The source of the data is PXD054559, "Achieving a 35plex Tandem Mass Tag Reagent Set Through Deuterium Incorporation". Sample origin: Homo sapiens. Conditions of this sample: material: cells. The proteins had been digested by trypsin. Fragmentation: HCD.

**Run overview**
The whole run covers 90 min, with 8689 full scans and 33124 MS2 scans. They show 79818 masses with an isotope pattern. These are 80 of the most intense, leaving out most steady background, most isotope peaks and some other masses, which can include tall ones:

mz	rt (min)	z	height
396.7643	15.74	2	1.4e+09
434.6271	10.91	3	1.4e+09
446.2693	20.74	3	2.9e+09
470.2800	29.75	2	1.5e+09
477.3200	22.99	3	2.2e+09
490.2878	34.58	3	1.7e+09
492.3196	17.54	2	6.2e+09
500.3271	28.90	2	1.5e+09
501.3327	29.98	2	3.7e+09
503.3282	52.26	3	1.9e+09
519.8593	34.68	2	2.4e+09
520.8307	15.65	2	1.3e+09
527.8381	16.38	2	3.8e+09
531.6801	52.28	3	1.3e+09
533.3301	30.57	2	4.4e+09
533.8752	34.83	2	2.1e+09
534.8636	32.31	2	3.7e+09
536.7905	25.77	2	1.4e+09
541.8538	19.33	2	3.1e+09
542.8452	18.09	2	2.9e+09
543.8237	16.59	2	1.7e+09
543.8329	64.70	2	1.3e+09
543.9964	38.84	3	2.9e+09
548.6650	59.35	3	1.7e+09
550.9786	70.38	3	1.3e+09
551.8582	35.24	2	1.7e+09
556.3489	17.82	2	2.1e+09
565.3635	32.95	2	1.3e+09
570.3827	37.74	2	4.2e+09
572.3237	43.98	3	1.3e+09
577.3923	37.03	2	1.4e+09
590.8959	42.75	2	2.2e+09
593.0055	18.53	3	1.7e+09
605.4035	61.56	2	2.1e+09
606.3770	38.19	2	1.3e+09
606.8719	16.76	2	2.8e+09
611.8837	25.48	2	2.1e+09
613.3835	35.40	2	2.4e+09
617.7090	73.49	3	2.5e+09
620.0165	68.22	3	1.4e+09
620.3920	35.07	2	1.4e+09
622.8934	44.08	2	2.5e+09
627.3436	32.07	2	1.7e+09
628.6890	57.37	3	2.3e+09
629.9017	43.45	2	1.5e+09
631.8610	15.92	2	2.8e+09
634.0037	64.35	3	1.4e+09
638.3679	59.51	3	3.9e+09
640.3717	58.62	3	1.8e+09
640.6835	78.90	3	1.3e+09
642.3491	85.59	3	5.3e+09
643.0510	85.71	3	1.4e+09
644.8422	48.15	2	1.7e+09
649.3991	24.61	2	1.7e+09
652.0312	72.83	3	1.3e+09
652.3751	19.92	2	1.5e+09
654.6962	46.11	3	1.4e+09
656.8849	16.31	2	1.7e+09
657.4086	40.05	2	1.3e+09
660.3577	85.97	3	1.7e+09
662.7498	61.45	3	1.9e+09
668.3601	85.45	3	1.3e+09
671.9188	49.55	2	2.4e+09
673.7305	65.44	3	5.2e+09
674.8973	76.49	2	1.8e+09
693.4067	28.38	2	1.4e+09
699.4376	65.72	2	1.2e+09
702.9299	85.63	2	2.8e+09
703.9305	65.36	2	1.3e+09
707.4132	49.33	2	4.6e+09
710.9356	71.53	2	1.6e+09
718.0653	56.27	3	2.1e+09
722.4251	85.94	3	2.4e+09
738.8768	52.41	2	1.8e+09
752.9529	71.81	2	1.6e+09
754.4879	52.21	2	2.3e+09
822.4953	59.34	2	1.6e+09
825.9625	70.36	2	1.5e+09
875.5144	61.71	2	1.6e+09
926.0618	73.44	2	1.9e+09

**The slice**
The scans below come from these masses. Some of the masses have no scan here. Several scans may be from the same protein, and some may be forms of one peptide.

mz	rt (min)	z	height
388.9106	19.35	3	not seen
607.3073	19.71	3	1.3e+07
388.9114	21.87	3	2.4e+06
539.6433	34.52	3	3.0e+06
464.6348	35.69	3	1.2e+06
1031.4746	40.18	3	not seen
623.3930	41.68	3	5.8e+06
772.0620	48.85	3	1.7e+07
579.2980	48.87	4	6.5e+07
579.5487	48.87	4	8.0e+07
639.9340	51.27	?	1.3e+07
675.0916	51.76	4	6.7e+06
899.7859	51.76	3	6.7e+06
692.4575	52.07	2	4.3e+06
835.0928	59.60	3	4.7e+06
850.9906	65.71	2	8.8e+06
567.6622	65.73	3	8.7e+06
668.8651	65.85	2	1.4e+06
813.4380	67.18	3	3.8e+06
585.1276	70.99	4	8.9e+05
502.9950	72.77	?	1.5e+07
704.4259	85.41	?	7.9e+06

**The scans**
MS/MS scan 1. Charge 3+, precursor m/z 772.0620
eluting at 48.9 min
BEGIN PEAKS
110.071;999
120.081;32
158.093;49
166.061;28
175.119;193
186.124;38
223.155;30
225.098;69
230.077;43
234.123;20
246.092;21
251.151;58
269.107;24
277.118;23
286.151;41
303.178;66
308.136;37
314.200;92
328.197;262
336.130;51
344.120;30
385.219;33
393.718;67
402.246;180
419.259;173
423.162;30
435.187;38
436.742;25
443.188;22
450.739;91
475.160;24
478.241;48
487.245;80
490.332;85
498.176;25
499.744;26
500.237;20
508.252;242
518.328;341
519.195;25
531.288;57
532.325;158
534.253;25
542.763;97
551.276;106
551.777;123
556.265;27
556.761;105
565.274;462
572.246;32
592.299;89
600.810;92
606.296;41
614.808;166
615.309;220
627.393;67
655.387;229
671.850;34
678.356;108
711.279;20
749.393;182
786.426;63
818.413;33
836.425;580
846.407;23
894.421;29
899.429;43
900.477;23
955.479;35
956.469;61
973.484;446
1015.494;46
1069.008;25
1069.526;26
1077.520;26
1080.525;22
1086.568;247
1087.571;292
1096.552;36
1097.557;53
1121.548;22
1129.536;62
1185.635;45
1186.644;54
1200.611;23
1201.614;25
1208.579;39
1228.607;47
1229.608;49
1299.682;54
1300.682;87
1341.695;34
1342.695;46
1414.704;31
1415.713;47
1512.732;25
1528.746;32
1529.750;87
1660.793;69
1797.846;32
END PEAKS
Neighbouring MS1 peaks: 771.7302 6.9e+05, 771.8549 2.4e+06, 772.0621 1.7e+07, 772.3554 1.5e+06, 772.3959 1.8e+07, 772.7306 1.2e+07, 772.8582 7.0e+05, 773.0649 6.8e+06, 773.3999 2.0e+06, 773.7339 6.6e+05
Leading candidate: (tmtpro)-NVHMNDNVLHSAFEVGAR (secure, 99%)
Source protein: GDP-L-fucose synthase (GFUS, Q13630)
Fragment assignments:
175.119,y1 +R
303.178,y3 +GA
402.246,y4 +V
531.288,y5 +E
678.356,y6 +F
749.393,y7 +A
836.425,y8 +S
973.484,y9 +H
487.245,y9++
1086.568,y10 +L
1185.635,y11 +V
1299.682,y12 +N
1414.704,y13 +D
1528.746,y14 +N
419.259,b1 +(tmtpro)-N
518.328,b2 +V
655.387,b3 +H
328.197,b3++
786.426,b4 +M
393.718,b4++
900.477,b5 +N
450.739,b5++
1015.494,b6 +D
508.252,b6++
1129.536,b7 +N
565.274,b7++
1228.607,b8 +V
614.808,b8++
1341.695,b9 +L
158.093,y1-NH3
286.151,y3-NH3
385.219,y4-NH3
818.413,y8-H2O
955.479,y9-H2O
956.469,y9-NH3
478.241,y9-H2O++
499.744,b6-NH3++
556.265,b7-H2O++
556.761,b7-NH3++
606.296,b8-NH3++
490.332,a2
627.393,a3
1200.611,a8
223.155,int. LH-CO
225.098,int. HS
230.077,int. ND
246.092,int. MN
251.151,int. LH
269.107,int. HM
277.118,int. FE
344.120,int. NDN
435.187,int. SAFE
443.188,int. NDNV
475.160,int. MNDN
498.176,int. HMND
110.071,imm H
120.081,imm F
615.309,b8++ iso1
1087.571,y10 iso1
1186.644,y11 iso1
1201.614,a8 iso1
1229.608,b8 iso1
1342.695,b9 iso1
1415.713,y13 iso1

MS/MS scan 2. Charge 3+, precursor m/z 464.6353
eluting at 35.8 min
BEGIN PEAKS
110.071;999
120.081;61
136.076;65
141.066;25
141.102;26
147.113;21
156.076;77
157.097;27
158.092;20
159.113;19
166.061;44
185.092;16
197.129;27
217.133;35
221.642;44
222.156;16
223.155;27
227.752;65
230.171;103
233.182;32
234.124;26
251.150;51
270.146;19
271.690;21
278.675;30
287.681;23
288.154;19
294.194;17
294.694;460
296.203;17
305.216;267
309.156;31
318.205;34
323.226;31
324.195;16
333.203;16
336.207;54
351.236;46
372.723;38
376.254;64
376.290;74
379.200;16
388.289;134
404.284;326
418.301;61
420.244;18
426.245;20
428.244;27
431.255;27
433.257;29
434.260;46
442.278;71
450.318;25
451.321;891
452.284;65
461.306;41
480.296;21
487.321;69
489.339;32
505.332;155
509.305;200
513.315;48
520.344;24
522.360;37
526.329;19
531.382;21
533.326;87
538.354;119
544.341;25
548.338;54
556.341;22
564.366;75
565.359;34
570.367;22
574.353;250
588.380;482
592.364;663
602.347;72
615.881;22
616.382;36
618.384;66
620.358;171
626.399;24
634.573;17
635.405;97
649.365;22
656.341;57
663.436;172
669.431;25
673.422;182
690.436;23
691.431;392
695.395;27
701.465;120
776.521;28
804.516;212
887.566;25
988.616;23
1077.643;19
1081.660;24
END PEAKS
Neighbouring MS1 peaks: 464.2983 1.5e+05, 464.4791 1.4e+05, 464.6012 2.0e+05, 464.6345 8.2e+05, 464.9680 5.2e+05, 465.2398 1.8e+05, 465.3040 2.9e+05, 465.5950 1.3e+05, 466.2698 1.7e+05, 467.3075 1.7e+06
Leading candidate: (tmtpro)-VTSVLHK(tmtpro) (secure, 99%)
Source protein: FAST kinase domain-containing protein 1, mitochondrial (FASTKD1, Q53R41)
Fragment assignments:
451.321,y1 +K(tmtpro)
588.380,y2 +H
294.694,y2++
701.465,y3 +L
351.236,y3++
887.566,y5 +SV
988.616,y6 +T
404.284,b1 +(tmtpro)-V
505.332,b2 +T
592.364,b3 +S
691.431,b4 +V
804.516,b5 +L
570.367,y2-H2O
487.321,b2-H2O
574.353,b3-H2O
673.422,b4-H2O
376.290,a1
564.366,a3
663.436,a4
776.521,a5
223.155,int. LH-CO
251.150,int. LH
270.146,int. TSV-H2O
288.154,int. TSV
110.071,imm H
305.216,intact tag

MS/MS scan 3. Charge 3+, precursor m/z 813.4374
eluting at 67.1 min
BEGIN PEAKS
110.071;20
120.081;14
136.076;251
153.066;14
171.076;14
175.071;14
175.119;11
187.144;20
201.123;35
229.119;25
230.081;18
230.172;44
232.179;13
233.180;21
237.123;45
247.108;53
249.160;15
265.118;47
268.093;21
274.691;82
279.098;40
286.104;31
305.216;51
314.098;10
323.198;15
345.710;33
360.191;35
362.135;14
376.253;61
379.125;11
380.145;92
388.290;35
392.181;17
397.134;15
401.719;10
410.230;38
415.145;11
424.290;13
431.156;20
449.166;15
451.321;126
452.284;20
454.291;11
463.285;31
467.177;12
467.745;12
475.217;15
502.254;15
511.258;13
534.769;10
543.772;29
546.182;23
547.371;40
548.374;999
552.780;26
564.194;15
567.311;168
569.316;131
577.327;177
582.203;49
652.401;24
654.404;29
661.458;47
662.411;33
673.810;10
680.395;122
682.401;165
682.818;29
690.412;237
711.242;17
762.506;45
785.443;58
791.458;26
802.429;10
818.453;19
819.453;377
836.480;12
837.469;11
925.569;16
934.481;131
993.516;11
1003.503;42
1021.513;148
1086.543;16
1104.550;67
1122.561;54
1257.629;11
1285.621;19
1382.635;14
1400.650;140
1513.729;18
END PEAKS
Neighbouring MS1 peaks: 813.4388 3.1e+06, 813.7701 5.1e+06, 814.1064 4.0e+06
Leading candidate: (tmtpro)-ASNLEN(deam)STYDLYTIPK(tmtpro) (secure, 99%)
Source protein: Coatomer subunit alpha (COPA, P53621)
Fragment assignments:
451.321,y1 +K(tmtpro)
548.374,y2 +P
274.691,y2++
661.458,y3 +I
762.506,y4 +T
925.569,y5 +Y
376.253,b1 +(tmtpro)-A
463.285,b2 +S
577.327,b3 +N
690.412,b4 +L
819.453,b5 +E
934.481,b6 +N(deam)
1021.513,b7 +S
1122.561,b8 +T
1285.621,b9 +Y
1400.650,b10 +D
1513.729,b11 +L
802.429,b5-NH3
1003.503,b7-H2O
1104.550,b8-H2O
1382.635,b10-H2O
791.458,a5
993.516,a7
1257.629,a9
201.123,int. DL-CO
229.119,int. DL
237.123,int. TY-CO
247.108,int. TY-H2O
265.118,int. TY
279.098,int. YD
362.135,int. TYD-H2O
380.145,int. TYD
392.181,int. YDL
467.177,int. N(deam)STY
136.076,imm Y
305.216,intact tag

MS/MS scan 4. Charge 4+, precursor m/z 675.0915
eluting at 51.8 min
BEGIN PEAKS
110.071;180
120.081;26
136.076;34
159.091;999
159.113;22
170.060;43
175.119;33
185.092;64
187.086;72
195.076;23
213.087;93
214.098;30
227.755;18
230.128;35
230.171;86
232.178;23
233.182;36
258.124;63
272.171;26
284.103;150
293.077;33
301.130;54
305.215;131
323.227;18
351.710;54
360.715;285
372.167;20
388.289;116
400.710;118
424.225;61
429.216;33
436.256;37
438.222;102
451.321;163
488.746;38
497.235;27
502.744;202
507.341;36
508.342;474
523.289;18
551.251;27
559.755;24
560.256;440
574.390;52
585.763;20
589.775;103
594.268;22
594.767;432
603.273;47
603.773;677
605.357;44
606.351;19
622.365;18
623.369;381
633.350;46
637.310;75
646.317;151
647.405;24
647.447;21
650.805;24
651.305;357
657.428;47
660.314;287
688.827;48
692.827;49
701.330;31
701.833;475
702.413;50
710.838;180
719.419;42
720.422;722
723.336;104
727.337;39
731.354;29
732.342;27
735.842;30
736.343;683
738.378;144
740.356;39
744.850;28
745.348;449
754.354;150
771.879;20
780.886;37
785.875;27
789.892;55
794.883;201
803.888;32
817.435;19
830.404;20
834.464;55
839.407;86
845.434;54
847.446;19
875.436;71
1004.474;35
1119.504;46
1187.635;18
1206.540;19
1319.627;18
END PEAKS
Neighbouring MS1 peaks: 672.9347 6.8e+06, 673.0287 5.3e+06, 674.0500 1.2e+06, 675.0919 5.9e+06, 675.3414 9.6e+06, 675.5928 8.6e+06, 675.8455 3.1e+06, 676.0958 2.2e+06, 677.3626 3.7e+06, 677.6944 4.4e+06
Leading candidate: (tmtpro)-MSQSHEDSLTSVAWNPDGK(tmtpro) (secure, 99%)
Source protein: WD repeat-containing protein 26 (WDR26, Q9H7D7)
Fragment assignments:
451.321,y1 +K(tmtpro)
508.342,y2 +G
623.369,y3 +D
720.422,y4 +P
360.715,y4++
834.464,y5 +N
847.446,y13++
436.256,b1 +(tmtpro)-M
523.289,b2 +S
738.378,b4 +QS
875.436,b5 +H
438.222,b5++
1004.474,b6 +E
502.744,b6++
1119.504,b7 +D
560.256,b7++
1206.540,b8 +S
603.773,b8++
1319.627,b9 +L
660.314,b9++
710.838,b10++ +T
754.354,b11++ +S
803.888,b12++ +V
839.407,b13++ +A
605.357,y3-H2O
702.413,y4-H2O
351.710,y4-H2O++
817.435,y5-NH3
429.216,b5-H2O++
551.251,b7-H2O++
594.767,b8-H2O++
651.305,b9-H2O++
701.833,b10-H2O++
745.348,b11-H2O++
794.883,b12-H2O++
830.404,b13-H2O++
185.092,int. PD-CO
213.087,int. PD
230.128,int. AW-CO
258.124,int. AW
301.130,int. WN
372.167,int. AWN
110.071,imm H
159.091,imm W
305.215,intact tag

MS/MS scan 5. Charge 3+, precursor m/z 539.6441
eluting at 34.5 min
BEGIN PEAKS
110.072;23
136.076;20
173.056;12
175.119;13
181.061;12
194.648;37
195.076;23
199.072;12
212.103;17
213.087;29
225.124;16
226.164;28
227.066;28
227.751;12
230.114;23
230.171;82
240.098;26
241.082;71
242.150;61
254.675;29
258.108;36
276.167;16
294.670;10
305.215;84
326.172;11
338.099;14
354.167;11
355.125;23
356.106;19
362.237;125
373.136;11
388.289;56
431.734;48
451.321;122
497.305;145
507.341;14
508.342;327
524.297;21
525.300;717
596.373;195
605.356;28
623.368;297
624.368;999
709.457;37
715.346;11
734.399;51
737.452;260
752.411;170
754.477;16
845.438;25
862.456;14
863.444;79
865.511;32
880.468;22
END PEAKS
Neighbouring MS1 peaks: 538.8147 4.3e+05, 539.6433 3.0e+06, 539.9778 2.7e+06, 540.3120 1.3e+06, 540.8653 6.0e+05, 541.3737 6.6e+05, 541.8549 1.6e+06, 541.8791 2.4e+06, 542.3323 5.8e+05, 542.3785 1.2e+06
Leading candidate: (tmtpro)-GYVLQEDGK(tmtpro) (secure, 99%)
Source protein: Fibrillin-2 (FBN2, P35556)
Fragment assignments:
451.321,y1 +K(tmtpro)
226.164,y1++
508.342,y2 +G
254.675,y2++
623.368,y3 +D
752.411,y4 +E
880.468,y5 +Q
362.237,b1 +(tmtpro)-G
525.300,b2 +Y
624.368,b3 +V
737.452,b4 +L
865.511,b5 +Q
605.356,y3-H2O
734.399,y4-H2O
862.456,y5-H2O
863.444,y5-NH3
431.734,y5-H2O++
497.305,a2
596.373,a3
709.457,a4
173.056,int. DG
230.114,int. QE-CO
240.098,int. QE-H2O
242.150,int. LQ
258.108,int. QE
355.125,int. QED-H2O
373.136,int. QED
136.076,imm Y
305.215,intact tag

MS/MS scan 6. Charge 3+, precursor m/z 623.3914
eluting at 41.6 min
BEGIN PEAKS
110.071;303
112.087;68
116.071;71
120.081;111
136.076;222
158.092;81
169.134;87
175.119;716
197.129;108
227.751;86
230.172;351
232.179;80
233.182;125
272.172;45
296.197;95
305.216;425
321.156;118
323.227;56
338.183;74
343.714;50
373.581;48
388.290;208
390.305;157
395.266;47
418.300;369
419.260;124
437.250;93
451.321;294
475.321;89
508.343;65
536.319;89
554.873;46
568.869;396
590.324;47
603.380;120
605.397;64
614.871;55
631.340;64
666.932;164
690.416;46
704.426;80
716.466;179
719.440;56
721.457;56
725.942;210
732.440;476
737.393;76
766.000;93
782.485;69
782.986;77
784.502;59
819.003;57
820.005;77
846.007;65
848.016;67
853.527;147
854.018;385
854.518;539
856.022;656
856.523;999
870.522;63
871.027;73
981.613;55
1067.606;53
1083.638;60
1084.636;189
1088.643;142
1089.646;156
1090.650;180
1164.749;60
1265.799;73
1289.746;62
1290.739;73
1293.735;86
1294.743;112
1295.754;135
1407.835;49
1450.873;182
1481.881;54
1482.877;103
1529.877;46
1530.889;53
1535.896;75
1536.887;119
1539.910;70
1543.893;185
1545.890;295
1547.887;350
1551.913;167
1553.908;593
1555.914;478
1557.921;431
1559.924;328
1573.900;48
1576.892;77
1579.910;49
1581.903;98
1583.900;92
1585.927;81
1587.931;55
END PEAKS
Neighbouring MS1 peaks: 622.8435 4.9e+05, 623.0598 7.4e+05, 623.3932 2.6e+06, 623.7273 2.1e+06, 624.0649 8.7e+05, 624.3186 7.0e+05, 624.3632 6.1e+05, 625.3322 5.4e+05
Leading candidate: (tmtpro)-IGQTK(tmtpro)PVVVYR (secure, 99%)
Source protein: Lymphoid-specific helicase (HELLS, Q9NRZ9)
Fragment assignments:
175.119,y1 +R
338.183,y2 +Y
437.250,y3 +V
536.319,y4 +V
732.440,y6 +PV
1164.749,y7 +K(tmtpro)
1265.799,y8 +T
1450.873,y10 +GQ
725.942,y10++
418.300,b1 +(tmtpro)-I
475.321,b2 +G
603.380,b3 +Q
704.426,b4 +T
568.869,b5++ +K(tmtpro)
666.932,b7++ +PV
716.466,b8++ +V
766.000,b9++ +V
158.092,y1-NH3
321.156,y2-NH3
390.305,a1
296.197,int. PVV
395.266,int. PVVV
719.440,int. GQTK(tmtpro)
112.087,imm R-NH3
136.076,imm Y
305.216,intact tag

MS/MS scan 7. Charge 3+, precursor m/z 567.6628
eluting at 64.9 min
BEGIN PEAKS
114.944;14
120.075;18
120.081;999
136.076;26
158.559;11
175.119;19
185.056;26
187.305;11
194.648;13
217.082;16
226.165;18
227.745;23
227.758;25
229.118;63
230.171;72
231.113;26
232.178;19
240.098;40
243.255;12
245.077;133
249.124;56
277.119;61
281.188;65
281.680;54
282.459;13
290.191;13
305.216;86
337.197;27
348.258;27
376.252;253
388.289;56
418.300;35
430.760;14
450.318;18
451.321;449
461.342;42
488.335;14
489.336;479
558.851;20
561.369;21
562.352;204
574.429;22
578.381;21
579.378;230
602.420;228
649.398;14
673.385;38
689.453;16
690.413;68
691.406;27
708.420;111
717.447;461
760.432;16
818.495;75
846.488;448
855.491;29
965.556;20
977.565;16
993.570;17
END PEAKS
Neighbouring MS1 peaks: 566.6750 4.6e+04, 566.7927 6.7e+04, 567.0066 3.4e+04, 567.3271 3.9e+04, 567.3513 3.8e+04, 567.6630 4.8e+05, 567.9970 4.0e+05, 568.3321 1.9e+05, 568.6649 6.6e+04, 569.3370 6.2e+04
Leading candidate: (tmtpro)-AIIDEFEQK(tmtpro) (secure, 99%)
Source protein: Condensin complex subunit 1 (NCAPD2, Q15021)
Fragment assignments:
451.321,y1 +K(tmtpro)
226.165,y1++
579.378,y2 +Q
290.191,y2++
708.420,y3 +E
855.491,y4 +F
376.252,b1 +(tmtpro)-A
489.336,b2 +I
602.420,b3 +I
717.447,b4 +D
846.488,b5 +E
561.369,y2-H2O
562.352,y2-NH3
281.680,y2-NH3++
690.413,y3-H2O
348.258,a1
461.342,a2
574.429,a3
689.453,a4
818.495,a5
217.082,int. DE-CO
229.118,int. ID
245.077,int. DE
249.124,int. EF-CO
277.119,int. EF
120.081,imm F
305.216,intact tag

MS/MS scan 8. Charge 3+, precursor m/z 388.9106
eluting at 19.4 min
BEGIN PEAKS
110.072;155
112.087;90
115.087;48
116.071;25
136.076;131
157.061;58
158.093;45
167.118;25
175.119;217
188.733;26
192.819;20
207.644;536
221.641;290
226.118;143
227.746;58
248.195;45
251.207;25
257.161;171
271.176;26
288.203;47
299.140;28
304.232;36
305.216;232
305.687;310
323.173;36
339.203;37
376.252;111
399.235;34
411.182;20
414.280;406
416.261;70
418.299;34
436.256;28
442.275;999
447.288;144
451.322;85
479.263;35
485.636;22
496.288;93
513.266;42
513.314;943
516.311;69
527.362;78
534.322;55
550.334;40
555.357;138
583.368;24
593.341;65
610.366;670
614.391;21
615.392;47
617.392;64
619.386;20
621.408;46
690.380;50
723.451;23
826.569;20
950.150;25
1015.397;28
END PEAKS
Leading candidate: (tmtpro)-HLPPQLR (secure, 99%)
Source protein: Condensin complex subunit 1 (NCAPD2, Q15021)
Fragment assignments:
175.119,y1 +R
288.203,y2 +L
416.261,y3 +Q
513.314,y4 +P
257.161,y4++
610.366,y5 +P
305.687,y5++
723.451,y6 +L
442.275,b1 +(tmtpro)-H
221.641,b1++
555.357,b2 +L
158.093,y1-NH3
271.176,y2-NH3
399.235,y3-NH3
496.288,y4-NH3
593.341,y5-NH3
414.280,a1
527.362,a2
226.118,int. PQ
323.173,int. PPQ
339.203,int. PQL
436.256,int. LPPQ
110.072,imm H
112.087,imm R-NH3
305.216,intact tag

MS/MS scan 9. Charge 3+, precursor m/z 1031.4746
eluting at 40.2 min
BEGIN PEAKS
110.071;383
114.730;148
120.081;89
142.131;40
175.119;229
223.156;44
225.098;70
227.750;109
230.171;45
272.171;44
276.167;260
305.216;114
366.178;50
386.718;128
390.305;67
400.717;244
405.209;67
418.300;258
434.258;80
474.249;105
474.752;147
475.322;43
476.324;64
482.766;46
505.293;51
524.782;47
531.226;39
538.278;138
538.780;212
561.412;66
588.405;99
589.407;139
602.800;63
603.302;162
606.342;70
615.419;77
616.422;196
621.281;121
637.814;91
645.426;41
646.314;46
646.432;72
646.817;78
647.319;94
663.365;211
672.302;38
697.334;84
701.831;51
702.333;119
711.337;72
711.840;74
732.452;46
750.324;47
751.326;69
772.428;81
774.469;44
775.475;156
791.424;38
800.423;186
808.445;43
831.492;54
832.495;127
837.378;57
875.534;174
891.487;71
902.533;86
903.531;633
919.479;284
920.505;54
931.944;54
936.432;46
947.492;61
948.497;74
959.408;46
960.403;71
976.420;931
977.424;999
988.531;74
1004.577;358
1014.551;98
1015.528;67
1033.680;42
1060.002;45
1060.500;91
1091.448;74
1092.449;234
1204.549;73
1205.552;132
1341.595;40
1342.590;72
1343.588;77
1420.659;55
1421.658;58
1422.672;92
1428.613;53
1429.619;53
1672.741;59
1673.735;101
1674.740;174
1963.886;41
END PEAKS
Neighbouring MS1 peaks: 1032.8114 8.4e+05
Leading candidate: (tmtpro)-EATGHFQESEPFSHIDPEESEETR (secure, 99%)
Source protein: Condensin complex subunit 1 (NCAPD2, Q15021)
Fragment assignments:
175.119,y1 +R
276.167,y2 +T
405.209,y3 +E
621.281,y5 +SE
750.324,y6 +E
976.420,y8 +PE
1091.448,y9 +D
1341.595,y11 +HI
1428.613,y12 +S
1672.741,y14 +PF
434.258,b1 +(tmtpro)-E
505.293,b2 +A
606.342,b3 +T
663.365,b4 +G
800.423,b5 +H
400.717,b5++
947.492,b6 +F
474.249,b6++
538.278,b7++ +Q
602.800,b8++ +E
646.314,b9++ +S
1420.659,b10 +E
959.408,y8-NH3
701.831,b10-H2O++
702.333,b10-NH3++
936.432,b14-NH3++
772.428,a5
366.178,int. HID
697.334,int. PFSHID
110.071,imm H
120.081,imm F
305.216,intact tag
977.424,y8 iso1
1421.658,b10 iso1
1422.672,b10 iso2
1429.619,y12 iso1
1673.735,y14 iso1
1674.740,y14 iso2

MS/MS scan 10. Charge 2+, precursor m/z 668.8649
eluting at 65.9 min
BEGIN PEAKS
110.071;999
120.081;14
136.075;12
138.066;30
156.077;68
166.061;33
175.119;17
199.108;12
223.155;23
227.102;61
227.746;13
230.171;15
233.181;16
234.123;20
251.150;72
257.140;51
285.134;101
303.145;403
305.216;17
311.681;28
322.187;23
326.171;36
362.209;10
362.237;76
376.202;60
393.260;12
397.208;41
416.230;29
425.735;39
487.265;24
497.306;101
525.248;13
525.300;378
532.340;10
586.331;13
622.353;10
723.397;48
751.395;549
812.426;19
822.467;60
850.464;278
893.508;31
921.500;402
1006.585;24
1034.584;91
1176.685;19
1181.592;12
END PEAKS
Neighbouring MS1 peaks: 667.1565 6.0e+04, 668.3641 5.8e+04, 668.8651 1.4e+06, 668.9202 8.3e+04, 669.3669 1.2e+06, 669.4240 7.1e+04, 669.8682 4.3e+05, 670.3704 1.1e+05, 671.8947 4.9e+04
Leading candidate: (tmtpro)-GYPEVALHF (secure, 99%)
Source protein: Coatomer subunit alpha (COPA, P53621)
Fragment assignments:
303.145,y2 +HF
416.230,y3 +L
487.265,y4 +A
586.331,y5 +V
812.426,y7 +PE
362.237,b1 +(tmtpro)-G
525.300,b2 +Y
622.353,b3 +P
751.395,b4 +E
850.464,b5 +V
921.500,b6 +A
1034.584,b7 +L
285.134,y2-H2O
497.306,a2
723.397,a4
822.467,a5
893.508,a6
1006.585,a7
199.108,int. PE-CO
223.155,int. LH-CO
227.102,int. PE
251.150,int. LH
322.187,int. ALH
326.171,int. PEV
397.208,int. PEVA
110.071,imm H
120.081,imm F
136.075,imm Y
305.216,intact tag

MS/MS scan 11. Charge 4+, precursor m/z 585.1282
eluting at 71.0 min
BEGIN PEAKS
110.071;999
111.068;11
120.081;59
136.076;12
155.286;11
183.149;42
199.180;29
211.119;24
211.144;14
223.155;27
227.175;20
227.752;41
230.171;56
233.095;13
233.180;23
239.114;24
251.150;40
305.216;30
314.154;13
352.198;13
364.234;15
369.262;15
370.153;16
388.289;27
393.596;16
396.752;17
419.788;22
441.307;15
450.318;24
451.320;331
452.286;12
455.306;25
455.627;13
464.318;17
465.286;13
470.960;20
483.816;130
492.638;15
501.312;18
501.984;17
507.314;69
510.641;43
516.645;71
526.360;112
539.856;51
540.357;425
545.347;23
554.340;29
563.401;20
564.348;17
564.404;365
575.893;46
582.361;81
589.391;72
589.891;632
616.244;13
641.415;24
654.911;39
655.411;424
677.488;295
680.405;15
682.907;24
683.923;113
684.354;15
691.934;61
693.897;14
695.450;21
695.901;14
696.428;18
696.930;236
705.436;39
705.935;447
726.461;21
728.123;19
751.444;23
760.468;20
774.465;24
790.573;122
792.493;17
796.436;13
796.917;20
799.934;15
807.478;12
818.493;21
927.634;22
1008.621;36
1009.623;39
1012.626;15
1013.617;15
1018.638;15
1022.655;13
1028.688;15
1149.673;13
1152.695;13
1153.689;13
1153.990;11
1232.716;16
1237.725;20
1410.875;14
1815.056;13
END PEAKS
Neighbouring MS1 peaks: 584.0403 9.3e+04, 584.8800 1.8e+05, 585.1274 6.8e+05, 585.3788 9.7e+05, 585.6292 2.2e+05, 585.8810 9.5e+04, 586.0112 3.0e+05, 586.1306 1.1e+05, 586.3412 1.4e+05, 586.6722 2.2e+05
Leading candidate: (tmtpro)-K(tmtpro)TAGLVMTHLILK(tmtpro) (secure, 99%)
Source protein: Condensin complex subunit 1 (NCAPD2, Q15021)
Fragment assignments:
451.320,y1 +K(tmtpro)
564.404,y2 +L
677.488,y3 +I
790.573,y4 +L
927.634,y5 +H
464.318,y5++
1028.688,y6 +T
369.262,b1++ +(tmtpro)-K(tmtpro)
419.788,b2++ +T
455.306,b3++ +A
483.816,b4++ +G
540.357,b5++ +L
589.891,b6++ +V
655.411,b7++ +M
1410.875,b8 +T
705.935,b8++
774.465,b9++ +H
516.645,b9+++
554.340,b10+++ +L
696.930,b8-H2O++
199.180,int. LI-CO
211.119,int. TH-CO
223.155,int. HL-CO
227.175,int. LI
233.095,int. MT
239.114,int. TH
251.150,int. HL
352.198,int. THL
364.234,int. HLI
370.153,int. MTH
465.286,int. THLI
110.071,imm H
305.216,intact tag

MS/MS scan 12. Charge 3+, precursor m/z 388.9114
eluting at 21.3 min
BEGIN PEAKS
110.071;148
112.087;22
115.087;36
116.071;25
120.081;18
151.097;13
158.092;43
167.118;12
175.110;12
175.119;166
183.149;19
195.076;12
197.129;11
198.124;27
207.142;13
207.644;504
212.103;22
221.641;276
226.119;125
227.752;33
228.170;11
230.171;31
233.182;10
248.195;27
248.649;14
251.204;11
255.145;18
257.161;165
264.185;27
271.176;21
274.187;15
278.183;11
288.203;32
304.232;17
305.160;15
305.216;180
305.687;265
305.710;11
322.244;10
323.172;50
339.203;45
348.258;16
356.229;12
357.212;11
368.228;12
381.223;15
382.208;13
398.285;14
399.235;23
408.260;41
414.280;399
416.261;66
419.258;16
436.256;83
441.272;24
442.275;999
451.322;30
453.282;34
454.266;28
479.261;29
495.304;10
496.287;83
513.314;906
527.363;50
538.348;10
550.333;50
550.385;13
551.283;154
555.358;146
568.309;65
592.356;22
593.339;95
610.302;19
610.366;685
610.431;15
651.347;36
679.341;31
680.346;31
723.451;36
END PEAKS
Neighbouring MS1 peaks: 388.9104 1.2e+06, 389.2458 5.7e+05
Same precursor as scan 8, but 2 min later. Recurring here: that scan's y1, y2, y3, y4, y4++, y5, y5++ and y6.
Leading candidate: (tmtpro)-HLPPQLR (secure, 99%)
Source protein: Condensin complex subunit 1 (NCAPD2, Q15021)
Fragment assignments:
175.119,y1 +R
288.203,y2 +L
416.261,y3 +Q
513.314,y4 +P
257.161,y4++
610.366,y5 +P
305.687,y5++
723.451,y6 +L
442.275,b1 +(tmtpro)-H
221.641,b1++
555.358,b2 +L
278.183,b2++
158.092,y1-NH3
271.176,y2-NH3
399.235,y3-NH3
495.304,y4-H2O
496.287,y4-NH3
248.649,y4-NH3++
593.339,y5-NH3
414.280,a1
527.363,a2
198.124,int. PQ-CO
226.119,int. PQ
323.172,int. PPQ
339.203,int. PQL
436.256,int. LPPQ
110.071,imm H
112.087,imm R-NH3
305.216,intact tag

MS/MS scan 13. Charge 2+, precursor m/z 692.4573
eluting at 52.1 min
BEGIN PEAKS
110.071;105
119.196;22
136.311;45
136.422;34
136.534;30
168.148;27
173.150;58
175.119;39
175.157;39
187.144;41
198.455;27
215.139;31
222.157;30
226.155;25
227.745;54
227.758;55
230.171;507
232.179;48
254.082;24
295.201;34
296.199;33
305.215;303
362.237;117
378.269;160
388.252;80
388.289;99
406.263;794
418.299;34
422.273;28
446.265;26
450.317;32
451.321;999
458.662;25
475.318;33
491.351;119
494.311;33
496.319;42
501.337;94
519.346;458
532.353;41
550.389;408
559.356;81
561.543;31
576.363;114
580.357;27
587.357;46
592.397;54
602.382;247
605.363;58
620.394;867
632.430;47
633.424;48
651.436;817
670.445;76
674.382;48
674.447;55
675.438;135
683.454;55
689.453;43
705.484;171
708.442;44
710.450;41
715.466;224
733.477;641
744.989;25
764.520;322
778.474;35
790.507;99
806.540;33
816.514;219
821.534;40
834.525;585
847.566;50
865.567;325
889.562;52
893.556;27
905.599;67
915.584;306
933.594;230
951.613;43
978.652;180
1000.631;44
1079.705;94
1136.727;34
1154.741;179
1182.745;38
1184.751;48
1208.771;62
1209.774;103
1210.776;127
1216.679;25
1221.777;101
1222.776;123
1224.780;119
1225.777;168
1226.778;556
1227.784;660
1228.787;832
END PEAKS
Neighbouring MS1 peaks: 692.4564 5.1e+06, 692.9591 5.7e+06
Leading candidate: (tmtpro)-TITITVK(tmtpro) (secure, 98%)
Source protein: Leucine-rich repeat transmembrane protein FLRT3 (FLRT3, Q9NZU0)
Fragment assignments:
451.321,y1 +K(tmtpro)
550.389,y2 +V
651.436,y3 +T
764.520,y4 +I
865.567,y5 +T
978.652,y6 +I
406.263,b1 +(tmtpro)-T
519.346,b2 +I
620.394,b3 +T
733.477,b4 +I
834.525,b5 +T
933.594,b6 +V
633.424,y3-H2O
501.337,b2-H2O
602.382,b3-H2O
715.466,b4-H2O
816.514,b5-H2O
915.584,b6-H2O
378.269,a1
491.351,a2
592.397,a3
705.484,a4
905.599,a6
683.454,precursor-H2O++
187.144,int. IT-CO
215.139,int. IT
305.215,intact tag

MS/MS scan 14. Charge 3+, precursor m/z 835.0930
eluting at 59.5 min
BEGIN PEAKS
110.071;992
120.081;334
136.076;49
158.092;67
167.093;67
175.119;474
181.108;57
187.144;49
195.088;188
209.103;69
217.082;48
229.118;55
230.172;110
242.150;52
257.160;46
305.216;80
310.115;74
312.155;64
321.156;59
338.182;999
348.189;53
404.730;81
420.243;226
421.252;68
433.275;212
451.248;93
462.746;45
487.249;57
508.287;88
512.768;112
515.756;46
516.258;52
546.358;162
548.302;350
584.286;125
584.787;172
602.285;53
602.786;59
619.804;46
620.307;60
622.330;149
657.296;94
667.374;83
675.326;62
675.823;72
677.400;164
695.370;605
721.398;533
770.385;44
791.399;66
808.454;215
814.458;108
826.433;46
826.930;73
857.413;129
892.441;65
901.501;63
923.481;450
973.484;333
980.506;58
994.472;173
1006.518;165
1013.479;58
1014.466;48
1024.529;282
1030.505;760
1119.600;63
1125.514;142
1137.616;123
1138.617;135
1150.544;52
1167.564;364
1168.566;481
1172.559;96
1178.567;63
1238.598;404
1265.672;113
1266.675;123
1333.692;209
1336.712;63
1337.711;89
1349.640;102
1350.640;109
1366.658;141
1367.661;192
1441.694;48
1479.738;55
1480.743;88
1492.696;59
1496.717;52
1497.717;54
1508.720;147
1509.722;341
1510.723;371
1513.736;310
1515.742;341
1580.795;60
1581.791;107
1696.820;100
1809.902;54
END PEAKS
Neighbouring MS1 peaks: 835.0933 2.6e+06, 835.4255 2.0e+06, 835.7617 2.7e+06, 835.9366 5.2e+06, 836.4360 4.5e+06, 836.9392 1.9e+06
Leading candidate: (tmtpro)-DQFLDTLQAHGHDVNSFVR (secure, 99%)
Source protein: Condensin complex subunit 1 (NCAPD2, Q15021)
Fragment assignments:
175.119,y1 +R
421.252,y3 +FV
508.287,y4 +S
622.330,y5 +N
721.398,y6 +V
973.484,y8 +HD
487.249,y8++
1030.505,y9 +G
515.756,y9++
1167.564,y10 +H
584.286,y10++
1238.598,y11 +A
619.804,y11++
1366.658,y12 +Q
1479.738,y13 +L
1580.795,y14 +T
420.243,b1 +(tmtpro)-D
548.302,b2 +Q
695.370,b3 +F
808.454,b4 +L
923.481,b5 +D
1024.529,b6 +T
1137.616,b7 +L
1265.672,b8 +Q
1336.712,b9 +A
158.092,y1-NH3
257.160,y2-NH3
1013.479,y9-NH3
1150.544,y10-NH3
1349.640,y12-NH3
675.326,y12-NH3++
1006.518,b6-H2O
1119.600,b7-H2O
667.374,a3
167.093,int. HG-CO
181.108,int. AH-CO
195.088,int. HG
209.103,int. AH
217.082,int. DT
229.118,int. LD
242.150,int. LQ
310.115,int. GHD
110.071,imm H
120.081,imm F
305.216,intact tag
516.258,y9++ iso1
584.787,y10++ iso1
620.307,y11++ iso1
675.823,y12-NH3++ iso1
1138.617,b7 iso1
1168.566,y10 iso1
1266.675,b8 iso1
1337.711,b9 iso1
1350.640,y12-NH3 iso1
1367.661,y12 iso1
1480.743,y13 iso1
1581.791,y14 iso1
Likely interfering peptide: (tmtpro)-QLMHSLFGDYR/2 at m/z 835.94, with y2 338.182, b2 546.358, y5 657.296, b3 677.400, y6 770.385, b4 814.458, y7 857.413, y8 994.472, y9 1125.514, b9 1333.692

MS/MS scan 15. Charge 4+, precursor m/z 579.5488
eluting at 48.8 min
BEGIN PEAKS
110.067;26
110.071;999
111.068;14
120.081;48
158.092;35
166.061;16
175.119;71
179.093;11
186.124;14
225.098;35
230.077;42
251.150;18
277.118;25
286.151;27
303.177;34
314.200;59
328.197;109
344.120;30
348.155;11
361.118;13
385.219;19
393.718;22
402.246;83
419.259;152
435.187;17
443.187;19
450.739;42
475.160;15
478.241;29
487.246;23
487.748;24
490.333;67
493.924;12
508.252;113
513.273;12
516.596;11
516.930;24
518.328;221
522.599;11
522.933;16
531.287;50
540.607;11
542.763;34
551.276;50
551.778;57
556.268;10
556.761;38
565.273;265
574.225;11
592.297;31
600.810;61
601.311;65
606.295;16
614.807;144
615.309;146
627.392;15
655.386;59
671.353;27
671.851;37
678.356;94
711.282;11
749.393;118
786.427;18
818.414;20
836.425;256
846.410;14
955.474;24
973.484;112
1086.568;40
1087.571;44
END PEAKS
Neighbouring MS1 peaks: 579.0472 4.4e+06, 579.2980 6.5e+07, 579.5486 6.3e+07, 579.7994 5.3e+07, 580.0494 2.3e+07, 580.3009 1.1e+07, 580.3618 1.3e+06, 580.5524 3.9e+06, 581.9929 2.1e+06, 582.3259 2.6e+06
Leading candidate: (tmtpro)-NVHMNDNVLHSAFEVGAR picked at isotope +1 (secure, 99%)
Source protein: GDP-L-fucose synthase (GFUS, Q13630)
Fragment assignments:
175.119,y1 +R
303.177,y3 +GA
402.246,y4 +V
531.287,y5 +E
678.356,y6 +F
749.393,y7 +A
836.425,y8 +S
973.484,y9 +H
487.246,y9++
1086.568,y10 +L
419.259,b1 +(tmtpro)-N
518.328,b2 +V
655.386,b3 +H
328.197,b3++
786.427,b4 +M
393.718,b4++
450.739,b5++ +N
508.252,b6++ +D
565.273,b7++ +N
614.807,b8++ +V
671.353,b9++ +L
522.599,b11+++ +HS
158.092,y1-NH3
286.151,y3-NH3
385.219,y4-NH3
513.273,y5-H2O
818.414,y8-H2O
955.474,y9-H2O
478.241,y9-H2O++
556.268,b7-H2O++
556.761,b7-NH3++
606.295,b8-NH3++
490.333,a2
627.392,a3
225.098,int. HS
230.077,int. ND
251.150,int. LH
277.118,int. FE
344.120,int. NDN
348.155,int. AFE
361.118,int. MND
435.187,int. SAFE
443.187,int. NDNV
475.160,int. MNDN
110.071,imm H
120.081,imm F
487.748,y9++ iso1
522.933,b11+++ iso1
615.309,b8++ iso1
671.851,b9++ iso1
1087.571,y10 iso1

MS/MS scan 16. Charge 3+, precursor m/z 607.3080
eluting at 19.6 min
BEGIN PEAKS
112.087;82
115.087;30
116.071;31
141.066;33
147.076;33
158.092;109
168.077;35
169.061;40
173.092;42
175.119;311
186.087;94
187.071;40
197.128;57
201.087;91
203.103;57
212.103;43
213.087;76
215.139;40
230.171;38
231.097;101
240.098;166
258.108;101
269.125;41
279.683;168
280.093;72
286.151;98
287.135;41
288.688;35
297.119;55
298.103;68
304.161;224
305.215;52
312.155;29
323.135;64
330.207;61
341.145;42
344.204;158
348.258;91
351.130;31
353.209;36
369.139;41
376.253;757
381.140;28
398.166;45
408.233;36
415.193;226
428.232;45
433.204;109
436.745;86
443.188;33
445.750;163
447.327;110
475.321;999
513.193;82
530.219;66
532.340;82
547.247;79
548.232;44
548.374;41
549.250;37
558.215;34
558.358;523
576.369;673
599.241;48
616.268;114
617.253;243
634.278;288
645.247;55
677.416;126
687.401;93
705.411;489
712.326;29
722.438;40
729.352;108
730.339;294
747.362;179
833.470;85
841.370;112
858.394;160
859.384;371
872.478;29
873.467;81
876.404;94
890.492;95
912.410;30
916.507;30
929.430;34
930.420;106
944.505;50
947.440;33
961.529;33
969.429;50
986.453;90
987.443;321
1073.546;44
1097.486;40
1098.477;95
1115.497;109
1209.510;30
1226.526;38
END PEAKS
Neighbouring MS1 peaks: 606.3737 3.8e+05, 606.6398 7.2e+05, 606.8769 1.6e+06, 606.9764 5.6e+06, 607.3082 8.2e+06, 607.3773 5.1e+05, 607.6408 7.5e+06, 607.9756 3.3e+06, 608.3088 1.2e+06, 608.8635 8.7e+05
Leading candidate: no peptide assigned

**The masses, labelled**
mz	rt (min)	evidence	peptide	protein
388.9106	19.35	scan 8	(tmtpro)-HLPPQLR	NCAPD2
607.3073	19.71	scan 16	unknown	-
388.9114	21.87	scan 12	(tmtpro)-HLPPQLR	NCAPD2
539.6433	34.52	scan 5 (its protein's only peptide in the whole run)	(tmtpro)-GYVLQEDGK(tmtpro)	FBN2 (rests on one peptide)
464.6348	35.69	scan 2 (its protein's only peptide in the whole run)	(tmtpro)-VTSVLHK(tmtpro)	FASTKD1 (rests on one peptide)
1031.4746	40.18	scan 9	(tmtpro)-EATGHFQESEPFSHIDPEESEETR	NCAPD2
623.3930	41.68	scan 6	(tmtpro)-IGQTK(tmtpro)PVVVYR	HELLS
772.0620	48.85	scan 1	(tmtpro)-NVHMNDNVLHSAFEVGAR	GFUS
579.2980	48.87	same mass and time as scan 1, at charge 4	(tmtpro)-NVHMNDNVLHSAFEVGAR	GFUS
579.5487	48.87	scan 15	(tmtpro)-NVHMNDNVLHSAFEVGAR picked at isotope +1	GFUS
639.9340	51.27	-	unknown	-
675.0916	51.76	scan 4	(tmtpro)-MSQSHEDSLTSVAWNPDGK(tmtpro)	WDR26
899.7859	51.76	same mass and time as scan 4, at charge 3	(tmtpro)-MSQSHEDSLTSVAWNPDGK(tmtpro)	WDR26
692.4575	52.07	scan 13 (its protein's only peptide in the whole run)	(tmtpro)-TITITVK(tmtpro)	FLRT3 (rests on one peptide)
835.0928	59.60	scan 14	(tmtpro)-DQFLDTLQAHGHDVNSFVR	NCAPD2
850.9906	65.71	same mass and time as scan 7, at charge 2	(tmtpro)-AIIDEFEQK(tmtpro)	NCAPD2
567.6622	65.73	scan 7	(tmtpro)-AIIDEFEQK(tmtpro)	NCAPD2
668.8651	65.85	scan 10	(tmtpro)-GYPEVALHF	COPA
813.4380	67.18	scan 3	(tmtpro)-ASNLEN(deam)STYDLYTIPK(tmtpro)	COPA
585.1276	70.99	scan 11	(tmtpro)-K(tmtpro)TAGLVMTHLILK(tmtpro)	NCAPD2
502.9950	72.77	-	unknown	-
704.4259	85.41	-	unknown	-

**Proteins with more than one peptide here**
- Scans 3 and 10: 2 peptides of Coatomer subunit alpha (COPA, P53621). These scans cover residues 383-398 and 633-641 of its 1224 residues.
- Scans 7, 8, 9, 11, 12 and 14: 5 peptides of Condensin complex subunit 1 (NCAPD2, Q15021). These scans cover residues 36-42, 363-381, 538-561, 1110-1122 and 1280-1288 of its 1401 residues.